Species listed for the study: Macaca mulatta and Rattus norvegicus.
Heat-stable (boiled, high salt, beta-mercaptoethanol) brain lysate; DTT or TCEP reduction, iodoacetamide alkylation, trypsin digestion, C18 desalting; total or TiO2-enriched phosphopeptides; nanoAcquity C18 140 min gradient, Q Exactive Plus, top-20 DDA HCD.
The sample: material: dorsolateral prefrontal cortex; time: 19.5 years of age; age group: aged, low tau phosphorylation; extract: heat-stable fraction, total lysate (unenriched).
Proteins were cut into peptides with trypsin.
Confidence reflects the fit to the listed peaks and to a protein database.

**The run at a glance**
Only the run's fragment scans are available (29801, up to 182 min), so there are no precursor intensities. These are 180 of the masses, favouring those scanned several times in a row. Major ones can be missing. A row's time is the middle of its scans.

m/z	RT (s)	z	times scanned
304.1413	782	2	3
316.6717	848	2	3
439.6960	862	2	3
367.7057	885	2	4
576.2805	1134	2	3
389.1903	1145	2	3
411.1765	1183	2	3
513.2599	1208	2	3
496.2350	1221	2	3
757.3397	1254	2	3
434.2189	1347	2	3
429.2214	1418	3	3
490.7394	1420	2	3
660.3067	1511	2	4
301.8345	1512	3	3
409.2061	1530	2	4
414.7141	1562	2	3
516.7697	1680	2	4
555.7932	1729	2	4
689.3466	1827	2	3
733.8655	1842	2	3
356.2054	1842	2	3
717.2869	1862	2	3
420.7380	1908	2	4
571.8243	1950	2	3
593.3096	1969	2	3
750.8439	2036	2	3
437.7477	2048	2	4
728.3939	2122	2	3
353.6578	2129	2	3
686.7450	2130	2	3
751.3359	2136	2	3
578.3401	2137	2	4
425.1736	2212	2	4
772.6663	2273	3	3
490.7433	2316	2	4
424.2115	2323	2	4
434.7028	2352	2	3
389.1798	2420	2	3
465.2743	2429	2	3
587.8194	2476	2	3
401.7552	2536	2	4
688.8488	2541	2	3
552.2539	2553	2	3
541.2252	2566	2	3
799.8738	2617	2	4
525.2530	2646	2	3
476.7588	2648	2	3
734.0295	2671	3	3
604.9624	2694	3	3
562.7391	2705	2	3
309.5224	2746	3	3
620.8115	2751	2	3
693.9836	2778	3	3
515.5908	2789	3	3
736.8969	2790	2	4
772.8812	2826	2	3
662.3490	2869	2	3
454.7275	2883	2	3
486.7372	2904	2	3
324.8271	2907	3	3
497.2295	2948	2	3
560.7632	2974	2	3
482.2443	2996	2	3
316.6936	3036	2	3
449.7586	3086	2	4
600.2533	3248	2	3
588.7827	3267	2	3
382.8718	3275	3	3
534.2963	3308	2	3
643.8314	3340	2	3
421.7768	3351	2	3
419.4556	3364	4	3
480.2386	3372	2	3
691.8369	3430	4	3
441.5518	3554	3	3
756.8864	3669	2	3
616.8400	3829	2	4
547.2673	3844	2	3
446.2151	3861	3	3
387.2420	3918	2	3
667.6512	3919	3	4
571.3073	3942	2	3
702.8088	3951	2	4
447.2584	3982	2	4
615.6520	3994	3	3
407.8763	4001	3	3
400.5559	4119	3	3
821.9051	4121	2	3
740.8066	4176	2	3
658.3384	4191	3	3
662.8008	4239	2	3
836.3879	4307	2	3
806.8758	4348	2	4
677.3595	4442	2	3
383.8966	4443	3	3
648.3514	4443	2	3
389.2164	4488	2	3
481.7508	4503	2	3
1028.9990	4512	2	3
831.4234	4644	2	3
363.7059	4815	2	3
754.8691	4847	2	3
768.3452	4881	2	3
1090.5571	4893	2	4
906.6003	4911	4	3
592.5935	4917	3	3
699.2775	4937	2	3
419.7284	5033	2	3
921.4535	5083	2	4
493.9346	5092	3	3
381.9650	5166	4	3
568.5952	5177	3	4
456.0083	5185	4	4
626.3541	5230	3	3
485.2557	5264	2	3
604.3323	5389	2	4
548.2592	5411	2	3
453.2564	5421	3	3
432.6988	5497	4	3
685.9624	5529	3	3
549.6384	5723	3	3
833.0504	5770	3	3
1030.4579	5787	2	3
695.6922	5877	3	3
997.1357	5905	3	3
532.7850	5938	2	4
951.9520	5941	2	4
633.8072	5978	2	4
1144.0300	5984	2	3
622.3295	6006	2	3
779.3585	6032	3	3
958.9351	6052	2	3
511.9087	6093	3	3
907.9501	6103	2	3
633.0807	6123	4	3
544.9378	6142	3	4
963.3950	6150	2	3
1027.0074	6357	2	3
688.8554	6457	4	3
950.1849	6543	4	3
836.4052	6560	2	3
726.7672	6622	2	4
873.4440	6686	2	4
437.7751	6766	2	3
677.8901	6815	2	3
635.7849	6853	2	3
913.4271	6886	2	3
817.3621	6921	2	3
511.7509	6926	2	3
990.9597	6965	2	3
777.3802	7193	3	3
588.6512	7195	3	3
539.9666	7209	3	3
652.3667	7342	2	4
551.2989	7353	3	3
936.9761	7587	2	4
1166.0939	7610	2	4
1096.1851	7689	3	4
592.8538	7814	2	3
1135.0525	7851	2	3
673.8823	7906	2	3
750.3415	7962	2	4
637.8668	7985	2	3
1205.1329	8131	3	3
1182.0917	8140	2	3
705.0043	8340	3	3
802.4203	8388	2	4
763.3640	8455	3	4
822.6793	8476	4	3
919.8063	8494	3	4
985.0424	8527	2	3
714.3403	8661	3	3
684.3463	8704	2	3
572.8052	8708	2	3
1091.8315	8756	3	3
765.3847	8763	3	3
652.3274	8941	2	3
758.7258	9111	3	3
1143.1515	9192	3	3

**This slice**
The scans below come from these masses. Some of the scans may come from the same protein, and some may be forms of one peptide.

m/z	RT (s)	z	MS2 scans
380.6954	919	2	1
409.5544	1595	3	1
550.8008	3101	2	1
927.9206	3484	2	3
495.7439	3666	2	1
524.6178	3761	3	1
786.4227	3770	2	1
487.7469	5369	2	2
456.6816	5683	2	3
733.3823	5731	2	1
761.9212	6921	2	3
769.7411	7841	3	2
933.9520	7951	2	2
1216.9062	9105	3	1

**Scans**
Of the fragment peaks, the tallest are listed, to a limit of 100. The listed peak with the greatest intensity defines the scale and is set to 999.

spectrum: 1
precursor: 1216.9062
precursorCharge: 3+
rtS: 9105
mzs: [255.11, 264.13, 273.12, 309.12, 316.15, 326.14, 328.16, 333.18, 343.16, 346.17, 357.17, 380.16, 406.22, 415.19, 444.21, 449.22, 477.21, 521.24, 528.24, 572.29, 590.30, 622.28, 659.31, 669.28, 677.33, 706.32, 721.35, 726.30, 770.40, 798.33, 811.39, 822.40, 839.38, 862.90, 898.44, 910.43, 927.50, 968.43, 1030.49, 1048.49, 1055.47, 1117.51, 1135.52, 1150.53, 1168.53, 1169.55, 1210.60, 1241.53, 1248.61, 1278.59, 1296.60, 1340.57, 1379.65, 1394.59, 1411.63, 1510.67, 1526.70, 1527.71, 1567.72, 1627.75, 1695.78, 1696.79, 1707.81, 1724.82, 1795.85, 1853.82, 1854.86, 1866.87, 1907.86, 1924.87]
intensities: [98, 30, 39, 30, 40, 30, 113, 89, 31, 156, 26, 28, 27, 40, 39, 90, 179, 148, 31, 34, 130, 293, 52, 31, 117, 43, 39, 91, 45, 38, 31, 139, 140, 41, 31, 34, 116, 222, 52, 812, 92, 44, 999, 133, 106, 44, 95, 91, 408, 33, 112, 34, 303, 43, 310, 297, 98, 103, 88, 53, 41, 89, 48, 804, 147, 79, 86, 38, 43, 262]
ID: GISEDSHLESLQDVGQSAAPTFMISPETVTGMGEK
Probability correct: 99%
Matched peaks: 255.11 [internal GQS-H2O], 273.12 [internal GQS], 316.15 [y3-NH3], 328.16 [internal PTF-H2O], 333.18 [y3], 343.16 [internal QDV], 346.17 [internal PTF], 357.17 [internal LQD], 444.21 [internal SLQD], 477.21 [internal PTFM], 521.24 [y5], 528.24 [b10²⁺], 590.30 [internal PTFMI], 622.28 [y6], 677.33 [internal PTFMIS], 706.32 [b13²⁺], 721.35 [y7], 726.30 [b7], 811.39 [a8], 822.40 [y8], 839.38 [b8], 862.90 [y16²⁺], 898.44 [y17²⁺], 968.43 [b9], 1030.49 [y10-H2O], 1048.49 [y10], 1055.47 [b10], 1117.51 [y11-H2O], 1135.52 [y11], 1150.53 [b11-H2O], 1168.53 [b11], 1248.61 [y12], 1278.59 [b12-H2O], 1296.60 [b12], 1379.65 [y13], 1394.59 [b13-NH3], 1411.63 [b13], 1510.67 [b14], 1526.70 [y14], 1527.71 [y14+i], 1567.72 [b15], 1627.75 [y15], 1695.78 [b16], 1707.81 [y16-NH3], 1724.82 [y16], 1795.85 [y17], 1853.82 [b18], 1866.87 [y18], 1907.86 [b19-NH3], 1924.87 [b19]

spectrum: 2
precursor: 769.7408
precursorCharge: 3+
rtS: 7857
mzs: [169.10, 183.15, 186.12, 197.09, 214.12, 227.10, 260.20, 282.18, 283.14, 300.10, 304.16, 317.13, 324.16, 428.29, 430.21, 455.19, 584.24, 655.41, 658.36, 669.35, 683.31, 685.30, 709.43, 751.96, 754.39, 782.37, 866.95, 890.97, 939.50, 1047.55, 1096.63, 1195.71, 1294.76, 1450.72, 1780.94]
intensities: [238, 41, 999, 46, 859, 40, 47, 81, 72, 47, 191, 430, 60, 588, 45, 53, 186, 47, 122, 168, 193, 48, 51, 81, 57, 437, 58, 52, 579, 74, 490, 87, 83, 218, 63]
ID: NVCLPPEMEVVPTKDQVPALK
Probability correct: 99%
Matched peaks: 169.10 [internal PA], 186.12 [a2], 197.09 [b2-NH3], 214.12 [b2], 227.10 [internal PE], 260.20 [y2], 282.18 [internal PAL], 300.10 [b3-NH3], 317.13 [b3], 324.16 [internal PPE], 428.29 [y4], 430.21 [b4], 455.19 [internal PPEM], 584.24 [internal PPEME], 655.41 [y6], 669.35 [internal PTKDQV], 683.31 [internal PPEMEV], 939.50 [y17²⁺], 1047.55 [y19²⁺], 1096.63 [y10], 1195.71 [y11], 1294.76 [y12], 1780.94 [y16]

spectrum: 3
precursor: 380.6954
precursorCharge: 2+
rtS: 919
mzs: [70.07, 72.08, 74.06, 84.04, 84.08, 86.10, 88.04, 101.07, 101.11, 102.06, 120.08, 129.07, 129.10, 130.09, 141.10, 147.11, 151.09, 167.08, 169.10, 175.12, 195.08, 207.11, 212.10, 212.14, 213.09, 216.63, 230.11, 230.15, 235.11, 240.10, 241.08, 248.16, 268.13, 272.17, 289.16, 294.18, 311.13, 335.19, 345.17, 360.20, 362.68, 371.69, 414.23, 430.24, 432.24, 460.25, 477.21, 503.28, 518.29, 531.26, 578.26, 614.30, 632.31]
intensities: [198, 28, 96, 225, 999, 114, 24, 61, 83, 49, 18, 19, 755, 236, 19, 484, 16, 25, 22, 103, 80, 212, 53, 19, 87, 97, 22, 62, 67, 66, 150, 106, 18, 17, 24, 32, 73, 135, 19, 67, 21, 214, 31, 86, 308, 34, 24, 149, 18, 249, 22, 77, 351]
ID: QEAPSTK
Probability correct: 95%
Matched peaks: 70.07 [imm P], 74.06 [imm T], 84.04 [imm E-H2O], 84.08 [imm K-NH3], 101.07 [a1], 101.11 [imm K], 102.06 [imm E], 129.10 [y1-H2O], 130.09 [y1-NH3], 147.11 [y1], 216.63 [y4²⁺], 230.11 [a2], 230.15 [y2-H2O], 240.10 [b2-H2O], 241.08 [b2-NH3], 248.16 [y2], 311.13 [b3-H2O], 335.19 [y3], 371.69 [p-H2O²⁺], 414.23 [y4-H2O], 432.24 [y4], 503.28 [y5]

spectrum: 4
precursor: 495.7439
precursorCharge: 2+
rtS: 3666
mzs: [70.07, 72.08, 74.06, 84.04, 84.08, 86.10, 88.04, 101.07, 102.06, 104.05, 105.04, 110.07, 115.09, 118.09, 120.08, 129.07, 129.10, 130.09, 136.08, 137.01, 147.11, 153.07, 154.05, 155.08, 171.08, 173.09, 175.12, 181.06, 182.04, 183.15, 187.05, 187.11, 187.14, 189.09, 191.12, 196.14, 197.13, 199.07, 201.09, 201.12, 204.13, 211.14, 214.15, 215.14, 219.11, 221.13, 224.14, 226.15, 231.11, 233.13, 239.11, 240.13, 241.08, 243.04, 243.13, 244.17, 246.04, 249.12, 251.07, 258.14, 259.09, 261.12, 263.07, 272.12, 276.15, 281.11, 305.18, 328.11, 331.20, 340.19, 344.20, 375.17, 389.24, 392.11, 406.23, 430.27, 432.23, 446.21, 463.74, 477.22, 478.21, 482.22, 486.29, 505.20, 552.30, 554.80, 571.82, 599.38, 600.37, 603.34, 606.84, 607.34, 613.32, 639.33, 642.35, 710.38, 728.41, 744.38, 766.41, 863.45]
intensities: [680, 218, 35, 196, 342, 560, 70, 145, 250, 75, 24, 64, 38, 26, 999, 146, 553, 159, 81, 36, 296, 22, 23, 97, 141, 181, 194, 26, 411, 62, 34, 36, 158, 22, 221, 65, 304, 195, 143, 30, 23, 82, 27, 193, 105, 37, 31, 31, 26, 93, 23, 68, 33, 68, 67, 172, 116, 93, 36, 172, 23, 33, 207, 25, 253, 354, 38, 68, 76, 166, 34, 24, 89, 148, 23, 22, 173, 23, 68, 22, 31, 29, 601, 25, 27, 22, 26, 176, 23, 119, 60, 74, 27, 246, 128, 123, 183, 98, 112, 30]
ID: DM[+15.9949]ELPIEK
Probability correct: 99%
Matched peaks: 70.07 [imm P], 84.04 [imm E-H2O], 84.08 [imm K-NH3], 86.10 [imm L/I], 88.04 [a1], 102.06 [imm E], 104.05 [imm M], 129.10 [y1-H2O], 130.09 [y1-NH3], 147.11 [y1], 199.07 [b2-CH4SO], 258.14 [y2-H2O], 263.07 [b2], 276.15 [y2], 328.11 [b3-CH4SO], 340.19 [internal ELP], 389.24 [y3], 392.11 [b3], 463.74 [p-CH4SO²⁺], 486.29 [y4], 505.20 [b4], 599.38 [y5], 728.41 [y6]
Likely interfering peptide: GAPYNALTGK [z=2] - 129.07 [b2], 204.13 [y2], 305.18 [y3], 603.34 [y6], 766.41 [y7], 863.45 [y8]

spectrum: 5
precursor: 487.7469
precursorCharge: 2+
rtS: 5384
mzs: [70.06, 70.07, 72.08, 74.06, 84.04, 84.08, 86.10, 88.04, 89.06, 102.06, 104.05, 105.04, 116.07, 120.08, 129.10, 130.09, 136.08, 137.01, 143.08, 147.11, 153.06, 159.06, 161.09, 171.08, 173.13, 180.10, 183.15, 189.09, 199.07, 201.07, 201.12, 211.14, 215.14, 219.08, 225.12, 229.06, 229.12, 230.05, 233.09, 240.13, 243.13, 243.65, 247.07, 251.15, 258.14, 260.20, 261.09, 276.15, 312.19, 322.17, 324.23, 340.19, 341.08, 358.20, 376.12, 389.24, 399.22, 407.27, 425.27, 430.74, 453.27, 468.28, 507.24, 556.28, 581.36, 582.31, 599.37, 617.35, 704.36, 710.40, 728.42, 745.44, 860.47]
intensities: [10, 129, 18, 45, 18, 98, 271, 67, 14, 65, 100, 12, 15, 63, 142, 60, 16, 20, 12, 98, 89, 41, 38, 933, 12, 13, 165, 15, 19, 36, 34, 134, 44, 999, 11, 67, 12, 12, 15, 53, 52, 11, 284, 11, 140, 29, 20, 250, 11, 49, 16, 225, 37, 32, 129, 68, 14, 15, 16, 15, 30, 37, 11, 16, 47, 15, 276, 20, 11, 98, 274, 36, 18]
Against scan 4, the neutral mass is about 15.99 Da lighter. The peaks in common include scan 4's y1, y2, y3, y5 and y6. Shifted by that mass: that scan's b2 to 247.07, b3 to 376.12.
ID: DMELPIEK
Probability correct: 99%
Matched peaks: 70.07 [imm P], 84.04 [imm E-H2O], 84.08 [imm K-NH3], 86.10 [imm L/I], 88.04 [a1], 102.06 [imm E], 104.05 [imm M], 129.10 [y1-H2O], 130.09 [y1-NH3], 147.11 [y1], 183.15 [internal LP-CO], 211.14 [internal LP], 215.14 [internal EL-CO], 219.08 [a2], 225.12 [internal EL-H2O], 229.06 [b2-H2O], 233.09 [internal ME-CO], 243.13 [internal EL], 243.65 [y4²⁺], 247.07 [b2], 258.14 [y2-H2O], 261.09 [internal ME], 276.15 [y2], 322.17 [internal ELP-H2O], 324.23 [internal LPI], 340.19 [internal ELP], 376.12 [b3], 389.24 [y3], 453.27 [internal ELPI], 468.28 [y4-H2O], 581.36 [y5-H2O], 599.37 [y5], 710.40 [y6-H2O], 728.42 [y6]

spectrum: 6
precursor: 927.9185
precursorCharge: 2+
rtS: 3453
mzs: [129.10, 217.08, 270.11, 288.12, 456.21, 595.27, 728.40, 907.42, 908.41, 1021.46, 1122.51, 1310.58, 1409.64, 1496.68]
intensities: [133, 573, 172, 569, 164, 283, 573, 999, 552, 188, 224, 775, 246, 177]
ID: SEAASVSTTNPSQGEDFK
Probability correct: 99%
Matched peaks: 129.10 [y1-H2O], 217.08 [b2], 270.11 [b3-H2O], 288.12 [b3], 595.27 [y5], 907.42 [y8], 1021.46 [y9], 1122.51 [y10], 1310.58 [y12], 1409.64 [y13], 1496.68 [y14]

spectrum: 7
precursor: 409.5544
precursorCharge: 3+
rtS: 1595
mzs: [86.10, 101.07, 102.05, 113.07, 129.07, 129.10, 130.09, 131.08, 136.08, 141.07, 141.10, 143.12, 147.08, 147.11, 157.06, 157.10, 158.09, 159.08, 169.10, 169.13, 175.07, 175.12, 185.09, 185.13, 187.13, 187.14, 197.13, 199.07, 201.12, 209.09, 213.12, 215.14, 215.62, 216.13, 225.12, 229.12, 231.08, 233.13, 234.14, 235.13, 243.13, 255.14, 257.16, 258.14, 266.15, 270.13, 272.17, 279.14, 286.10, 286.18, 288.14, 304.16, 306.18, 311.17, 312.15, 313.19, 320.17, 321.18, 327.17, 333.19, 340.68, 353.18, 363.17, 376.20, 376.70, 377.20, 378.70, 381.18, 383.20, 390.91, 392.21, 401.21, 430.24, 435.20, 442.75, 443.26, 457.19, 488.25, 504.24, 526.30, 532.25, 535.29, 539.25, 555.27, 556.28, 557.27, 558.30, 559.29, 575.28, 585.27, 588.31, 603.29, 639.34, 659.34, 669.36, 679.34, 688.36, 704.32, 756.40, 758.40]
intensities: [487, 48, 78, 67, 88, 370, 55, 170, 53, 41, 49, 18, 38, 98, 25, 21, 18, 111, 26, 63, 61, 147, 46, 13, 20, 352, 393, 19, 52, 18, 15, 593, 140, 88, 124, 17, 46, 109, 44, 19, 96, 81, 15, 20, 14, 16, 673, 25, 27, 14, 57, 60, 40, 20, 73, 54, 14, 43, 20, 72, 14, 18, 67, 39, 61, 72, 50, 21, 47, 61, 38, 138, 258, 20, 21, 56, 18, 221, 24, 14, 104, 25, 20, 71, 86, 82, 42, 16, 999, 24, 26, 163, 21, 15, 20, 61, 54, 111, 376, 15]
ID: ASPSKPASAPASR
Probability correct: 99%
Matched peaks: 131.08 [a2], 141.07 [b2-H2O], 158.09 [y1-NH3], 159.08 [b2], 175.12 [y1], 215.62 [y4²⁺], 311.17 [b7-H2O²⁺], 320.17 [b7²⁺], 321.18 [y7-H2O²⁺], 333.19 [y3], 378.70 [y8²⁺], 430.24 [y4], 442.75 [y9²⁺], 588.31 [y6], 639.34 [b7], 659.34 [y7], 756.40 [y8]

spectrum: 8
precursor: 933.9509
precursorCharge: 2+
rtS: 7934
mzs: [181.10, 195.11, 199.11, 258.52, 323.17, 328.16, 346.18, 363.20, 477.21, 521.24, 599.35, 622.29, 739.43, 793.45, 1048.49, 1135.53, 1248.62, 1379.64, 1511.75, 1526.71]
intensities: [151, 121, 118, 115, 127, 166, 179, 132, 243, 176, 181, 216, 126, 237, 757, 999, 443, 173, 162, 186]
Against scan 1, the neutral mass is about 1781.81 Da lighter. Shared peaks include scan 1's y5, y6, y10, y11, y12, y13 and y14.
ID: AAPTFMISPETVTGMGEK
Probability correct: 90%
Matched peaks: 181.10 [internal PT-H2O], 199.11 [internal PT], 323.17 [b4-H2O], 346.18 [internal PTF], 477.21 [internal PTFM], 521.24 [y5], 622.29 [y6], 1048.49 [y10], 1135.53 [y11], 1248.62 [y12], 1379.64 [y13], 1526.71 [y14]

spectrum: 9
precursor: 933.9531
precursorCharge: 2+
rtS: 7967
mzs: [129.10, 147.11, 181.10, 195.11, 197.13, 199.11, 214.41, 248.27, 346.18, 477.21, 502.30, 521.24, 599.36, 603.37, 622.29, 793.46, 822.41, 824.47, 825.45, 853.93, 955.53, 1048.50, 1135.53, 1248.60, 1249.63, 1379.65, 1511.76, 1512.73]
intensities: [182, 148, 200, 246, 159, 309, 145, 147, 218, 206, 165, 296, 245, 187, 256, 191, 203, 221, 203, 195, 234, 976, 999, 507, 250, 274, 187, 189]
The same precursor as scan 8. Shared peaks include that scan's y5, y6, y10, y11, y12 and y13.
ID: AAPTFMISPETVTGMGEK
Probability correct: 90%
Matched peaks: 129.10 [y1-H2O], 147.11 [y1], 181.10 [internal PT-H2O], 199.11 [internal PT], 346.18 [internal PTF], 477.21 [internal PTFM], 521.24 [y5], 622.29 [y6], 822.41 [y8], 1048.50 [y10], 1135.53 [y11], 1248.60 [y12], 1379.65 [y13]

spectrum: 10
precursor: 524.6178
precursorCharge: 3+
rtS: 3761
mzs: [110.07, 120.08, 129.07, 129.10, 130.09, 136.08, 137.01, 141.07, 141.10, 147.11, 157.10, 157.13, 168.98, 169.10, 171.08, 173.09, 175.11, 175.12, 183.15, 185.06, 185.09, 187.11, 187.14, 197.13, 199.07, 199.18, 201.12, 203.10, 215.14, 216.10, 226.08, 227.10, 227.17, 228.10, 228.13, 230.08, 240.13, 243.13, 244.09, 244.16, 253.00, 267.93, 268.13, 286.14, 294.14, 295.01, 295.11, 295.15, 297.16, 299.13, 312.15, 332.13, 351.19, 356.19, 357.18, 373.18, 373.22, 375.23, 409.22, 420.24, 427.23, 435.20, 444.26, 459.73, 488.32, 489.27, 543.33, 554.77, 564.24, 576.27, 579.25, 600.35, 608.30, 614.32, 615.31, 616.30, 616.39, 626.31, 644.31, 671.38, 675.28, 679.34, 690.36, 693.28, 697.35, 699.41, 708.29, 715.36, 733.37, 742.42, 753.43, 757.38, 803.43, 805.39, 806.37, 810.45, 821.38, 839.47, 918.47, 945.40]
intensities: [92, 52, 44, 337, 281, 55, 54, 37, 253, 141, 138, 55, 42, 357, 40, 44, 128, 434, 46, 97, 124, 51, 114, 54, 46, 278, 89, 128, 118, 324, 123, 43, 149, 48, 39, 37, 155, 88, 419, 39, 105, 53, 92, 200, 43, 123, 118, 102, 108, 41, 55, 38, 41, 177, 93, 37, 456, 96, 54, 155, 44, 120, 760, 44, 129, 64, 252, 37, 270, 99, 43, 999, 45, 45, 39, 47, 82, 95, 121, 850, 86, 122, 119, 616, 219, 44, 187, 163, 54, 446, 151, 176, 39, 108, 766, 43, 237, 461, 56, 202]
ID: TTTLSGTAPAAGVAPTR
Probability correct: 99%
Matched peaks: 175.11 [a2], 175.12 [y1], 185.09 [b2-H2O], 187.11 [y3²⁺], 203.10 [b2], 228.13 [internal AGV], 240.13 [internal APA], 286.14 [b3-H2O], 297.16 [internal PAAG], 356.19 [y3-NH3], 373.22 [y3], 420.24 [y9²⁺], 427.23 [y4-NH3], 444.26 [y4], 543.33 [y5], 600.35 [y6], 671.38 [y7], 715.36 [b8-H2O], 733.37 [b8], 742.42 [y8], 839.47 [y9]

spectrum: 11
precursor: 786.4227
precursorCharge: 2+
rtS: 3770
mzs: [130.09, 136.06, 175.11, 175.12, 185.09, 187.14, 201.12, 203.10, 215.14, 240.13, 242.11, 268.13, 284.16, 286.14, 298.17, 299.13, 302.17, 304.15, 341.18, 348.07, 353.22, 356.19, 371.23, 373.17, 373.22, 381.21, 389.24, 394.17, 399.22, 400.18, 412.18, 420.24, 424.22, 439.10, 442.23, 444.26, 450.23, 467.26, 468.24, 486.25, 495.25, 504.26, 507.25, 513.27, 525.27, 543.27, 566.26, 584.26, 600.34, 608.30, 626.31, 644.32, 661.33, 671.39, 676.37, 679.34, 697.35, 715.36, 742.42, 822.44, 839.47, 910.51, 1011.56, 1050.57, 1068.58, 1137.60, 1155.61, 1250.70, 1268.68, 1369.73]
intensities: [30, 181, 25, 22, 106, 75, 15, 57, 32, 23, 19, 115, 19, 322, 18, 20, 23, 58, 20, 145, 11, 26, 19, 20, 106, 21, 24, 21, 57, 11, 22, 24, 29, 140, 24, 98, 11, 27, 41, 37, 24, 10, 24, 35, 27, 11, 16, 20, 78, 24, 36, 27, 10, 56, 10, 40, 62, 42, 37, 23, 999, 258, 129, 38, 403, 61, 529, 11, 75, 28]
Same neutral mass as scan 10, in a different charge state and at about the same time. Recurring here: that scan's y1, y3, y4, y6, y7, y8, y9 and y9²⁺.
ID: TTTLSGTAPAAGVAPTR
Probability correct: 99%
Matched peaks: 175.11 [a2], 175.12 [y1], 185.09 [b2-H2O], 187.14 [internal TL-CO], 201.12 [internal LS], 203.10 [b2], 215.14 [internal TL], 240.13 [internal APA], 284.16 [internal TLS-H2O], 286.14 [b3-H2O], 302.17 [internal TLS], 304.15 [b3], 341.18 [internal TAPA], 356.19 [y3-NH3], 373.22 [y3], 399.22 [b4-H2O], 420.24 [y9²⁺], 444.26 [y4], 467.26 [internal PAAGVA], 486.25 [b5-H2O], 504.26 [b5], 543.27 [b6-H2O], 600.34 [y6], 644.32 [b7-H2O], 671.39 [y7], 676.37 [y15-H2O²⁺], 715.36 [b8-H2O], 742.42 [y8], 822.44 [y9-NH3], 839.47 [y9], 910.51 [y10], 1011.56 [y11], 1050.57 [y12-H2O], 1068.58 [y12], 1137.60 [y13-H2O], 1155.61 [y13], 1268.68 [y14], 1369.73 [y15]

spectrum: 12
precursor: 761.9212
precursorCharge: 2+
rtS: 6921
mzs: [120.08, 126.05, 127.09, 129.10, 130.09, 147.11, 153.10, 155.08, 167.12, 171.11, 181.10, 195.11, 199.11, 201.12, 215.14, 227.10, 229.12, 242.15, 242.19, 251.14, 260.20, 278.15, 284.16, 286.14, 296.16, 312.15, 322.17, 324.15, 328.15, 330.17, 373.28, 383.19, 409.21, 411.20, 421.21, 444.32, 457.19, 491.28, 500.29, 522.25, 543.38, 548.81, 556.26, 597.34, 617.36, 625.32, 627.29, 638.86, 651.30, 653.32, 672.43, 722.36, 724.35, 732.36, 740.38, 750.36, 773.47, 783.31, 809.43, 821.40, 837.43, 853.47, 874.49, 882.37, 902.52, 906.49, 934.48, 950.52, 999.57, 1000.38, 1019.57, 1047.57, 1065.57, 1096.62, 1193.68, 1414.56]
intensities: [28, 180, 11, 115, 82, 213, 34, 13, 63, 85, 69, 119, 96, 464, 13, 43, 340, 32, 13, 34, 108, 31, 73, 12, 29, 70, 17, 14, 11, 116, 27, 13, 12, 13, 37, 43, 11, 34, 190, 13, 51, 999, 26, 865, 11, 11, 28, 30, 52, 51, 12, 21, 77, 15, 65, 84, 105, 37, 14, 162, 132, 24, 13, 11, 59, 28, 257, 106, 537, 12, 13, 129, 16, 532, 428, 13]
ID: DLTPPPETEVALIK
Probability correct: 99%
Matched peaks: 129.10 [y1-H2O], 130.09 [y1-NH3], 147.11 [y1], 167.12 [internal PP-CO], 171.11 [internal VA], 181.10 [internal TP-H2O], 195.11 [internal PP], 199.11 [internal TP], 201.12 [a2], 215.14 [internal LT], 227.10 [internal PE], 229.12 [b2], 242.19 [y2-H2O], 260.20 [y2], 278.15 [internal TPP-H2O], 296.16 [internal TPP], 312.15 [b3-H2O], 324.15 [internal PPE], 328.15 [internal PET], 330.17 [b3], 373.28 [y3], 409.21 [b4-H2O], 421.21 [internal PPPE], 444.32 [y4], 457.19 [internal PETE], 491.28 [y9-H2O²⁺], 500.29 [y9²⁺], 522.25 [internal PPPET], 543.38 [y5], 548.81 [y10²⁺], 556.26 [internal PETEV], 597.34 [y11²⁺], 627.29 [internal PETEVA], 638.86 [y12-H2O²⁺], 651.30 [internal PPPETE], 653.32 [internal PPETEV], 672.43 [y6], 732.36 [b7-H2O], 750.36 [b7], 773.47 [y7], 902.52 [y8], 999.57 [y9], 1096.62 [y10], 1193.68 [y11]

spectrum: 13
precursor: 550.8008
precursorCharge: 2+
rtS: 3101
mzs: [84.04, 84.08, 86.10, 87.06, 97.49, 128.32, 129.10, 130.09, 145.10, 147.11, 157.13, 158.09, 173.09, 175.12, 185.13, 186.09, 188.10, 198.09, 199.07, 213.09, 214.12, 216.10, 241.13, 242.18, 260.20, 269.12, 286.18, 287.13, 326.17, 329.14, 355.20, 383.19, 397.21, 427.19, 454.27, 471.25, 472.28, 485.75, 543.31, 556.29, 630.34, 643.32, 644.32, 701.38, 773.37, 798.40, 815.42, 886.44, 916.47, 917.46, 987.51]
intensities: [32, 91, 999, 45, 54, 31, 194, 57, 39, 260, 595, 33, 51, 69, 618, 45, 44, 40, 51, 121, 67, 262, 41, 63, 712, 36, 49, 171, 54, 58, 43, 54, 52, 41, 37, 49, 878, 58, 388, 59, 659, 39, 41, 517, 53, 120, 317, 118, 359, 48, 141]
ID: LATNASAPDLK
Probability correct: 99%
Matched peaks: 84.08 [imm K-NH3], 86.10 [imm L/I], 87.06 [imm N], 129.10 [y1-H2O], 130.09 [y1-NH3], 145.10 [internal AT-CO], 147.11 [y1], 157.13 [a2], 158.09 [internal NA-CO], 173.09 [internal AT], 185.13 [b2], 186.09 [internal NA], 188.10 [internal TN-CO], 198.09 [internal TN-H2O], 213.09 [internal PD], 216.10 [internal TN], 242.18 [y2-H2O], 260.20 [y2], 269.12 [internal ATN-H2O], 286.18 [b3], 287.13 [internal ATN], 383.19 [b4-NH3], 397.21 [internal APDL], 454.27 [y4-H2O], 471.25 [b5], 472.28 [y4], 543.31 [y5], 630.34 [y6], 701.38 [y7], 798.40 [y8-NH3], 815.42 [y8], 916.47 [y9], 987.51 [y10]

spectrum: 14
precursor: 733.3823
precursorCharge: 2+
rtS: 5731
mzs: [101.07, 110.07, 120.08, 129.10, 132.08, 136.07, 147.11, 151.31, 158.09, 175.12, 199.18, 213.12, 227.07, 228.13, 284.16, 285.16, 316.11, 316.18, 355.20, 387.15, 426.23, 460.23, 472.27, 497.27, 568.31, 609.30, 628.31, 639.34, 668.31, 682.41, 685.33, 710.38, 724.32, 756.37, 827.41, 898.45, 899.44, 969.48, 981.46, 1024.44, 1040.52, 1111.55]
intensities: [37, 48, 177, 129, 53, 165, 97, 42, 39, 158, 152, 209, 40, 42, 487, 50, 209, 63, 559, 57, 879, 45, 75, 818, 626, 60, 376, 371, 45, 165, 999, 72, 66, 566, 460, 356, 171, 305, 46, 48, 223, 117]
ID: [+42.0106]-AVAAAAAAAAGPAGGGGGR
Probability correct: 99%
Matched peaks: 158.09 [y1-NH3], 175.12 [y1], 213.12 [b2], 284.16 [b3], 355.20 [b4], 426.23 [b5], 497.27 [b6], 568.31 [b7], 628.31 [y8], 639.34 [b8], 668.31 [y9-NH3], 685.33 [y9], 710.38 [b9], 756.37 [y10], 827.41 [y11], 898.45 [y12], 969.48 [y13], 1040.52 [y14], 1111.55 [y15]

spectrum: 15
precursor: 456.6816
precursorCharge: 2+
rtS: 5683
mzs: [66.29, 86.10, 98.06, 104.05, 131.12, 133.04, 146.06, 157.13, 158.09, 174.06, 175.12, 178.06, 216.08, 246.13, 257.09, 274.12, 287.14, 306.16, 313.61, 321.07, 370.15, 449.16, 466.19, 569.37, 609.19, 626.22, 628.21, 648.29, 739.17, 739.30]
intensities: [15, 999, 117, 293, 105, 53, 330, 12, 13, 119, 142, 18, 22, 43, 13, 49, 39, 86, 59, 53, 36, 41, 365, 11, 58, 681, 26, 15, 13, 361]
ID: not identified

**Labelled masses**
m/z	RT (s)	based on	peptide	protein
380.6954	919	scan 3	QEAPSTK	NCAM1
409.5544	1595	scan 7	ASPSKPASAPASR	MAP4
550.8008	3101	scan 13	LATNASAPDLK	MAP4
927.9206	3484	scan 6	SEAASVSTTNPSQGEDFK	NCAM1
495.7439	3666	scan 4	DM[+15.9949]ELPIEK	MAP4
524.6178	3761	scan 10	TTTLSGTAPAAGVAPTR	MAP4
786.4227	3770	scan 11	TTTLSGTAPAAGVAPTR	MAP4
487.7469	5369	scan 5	DMELPIEK	MAP4
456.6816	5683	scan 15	unlabelled	-
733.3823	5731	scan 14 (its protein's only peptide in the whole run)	[+42.0106]-AVAAAAAAAAGPAGGGGGR	SNTB1 (rests on one peptide)
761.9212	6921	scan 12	DLTPPPETEVALIK	MAP4
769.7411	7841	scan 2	NVCLPPEMEVVPTKDQVPALK	MAP4
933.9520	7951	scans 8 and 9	AAPTFMISPETVTGMGEK	MAP4
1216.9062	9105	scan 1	GISEDSHLESLQDVGQSAAPTFMISPETVTGMGEK	MAP4

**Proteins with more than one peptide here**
- Scans 1, 2, 4, 5, 7, 8, 9, 10, 11, 12 and 13: 8 peptides of Microtubule-associated protein (MAP4, F7BEU8). These scans cover residues 314-321, 502-536, 583-617, 1914-1926, 2000-2016 and 2051-2061 of its 2279 residues.
- Scans 3 and 6: 2 peptides of Neural cell adhesion molecule 1 (NCAM1, A0A1D5R867). These scans cover residues 976-982 and 1009-1026 of its 1119 residues.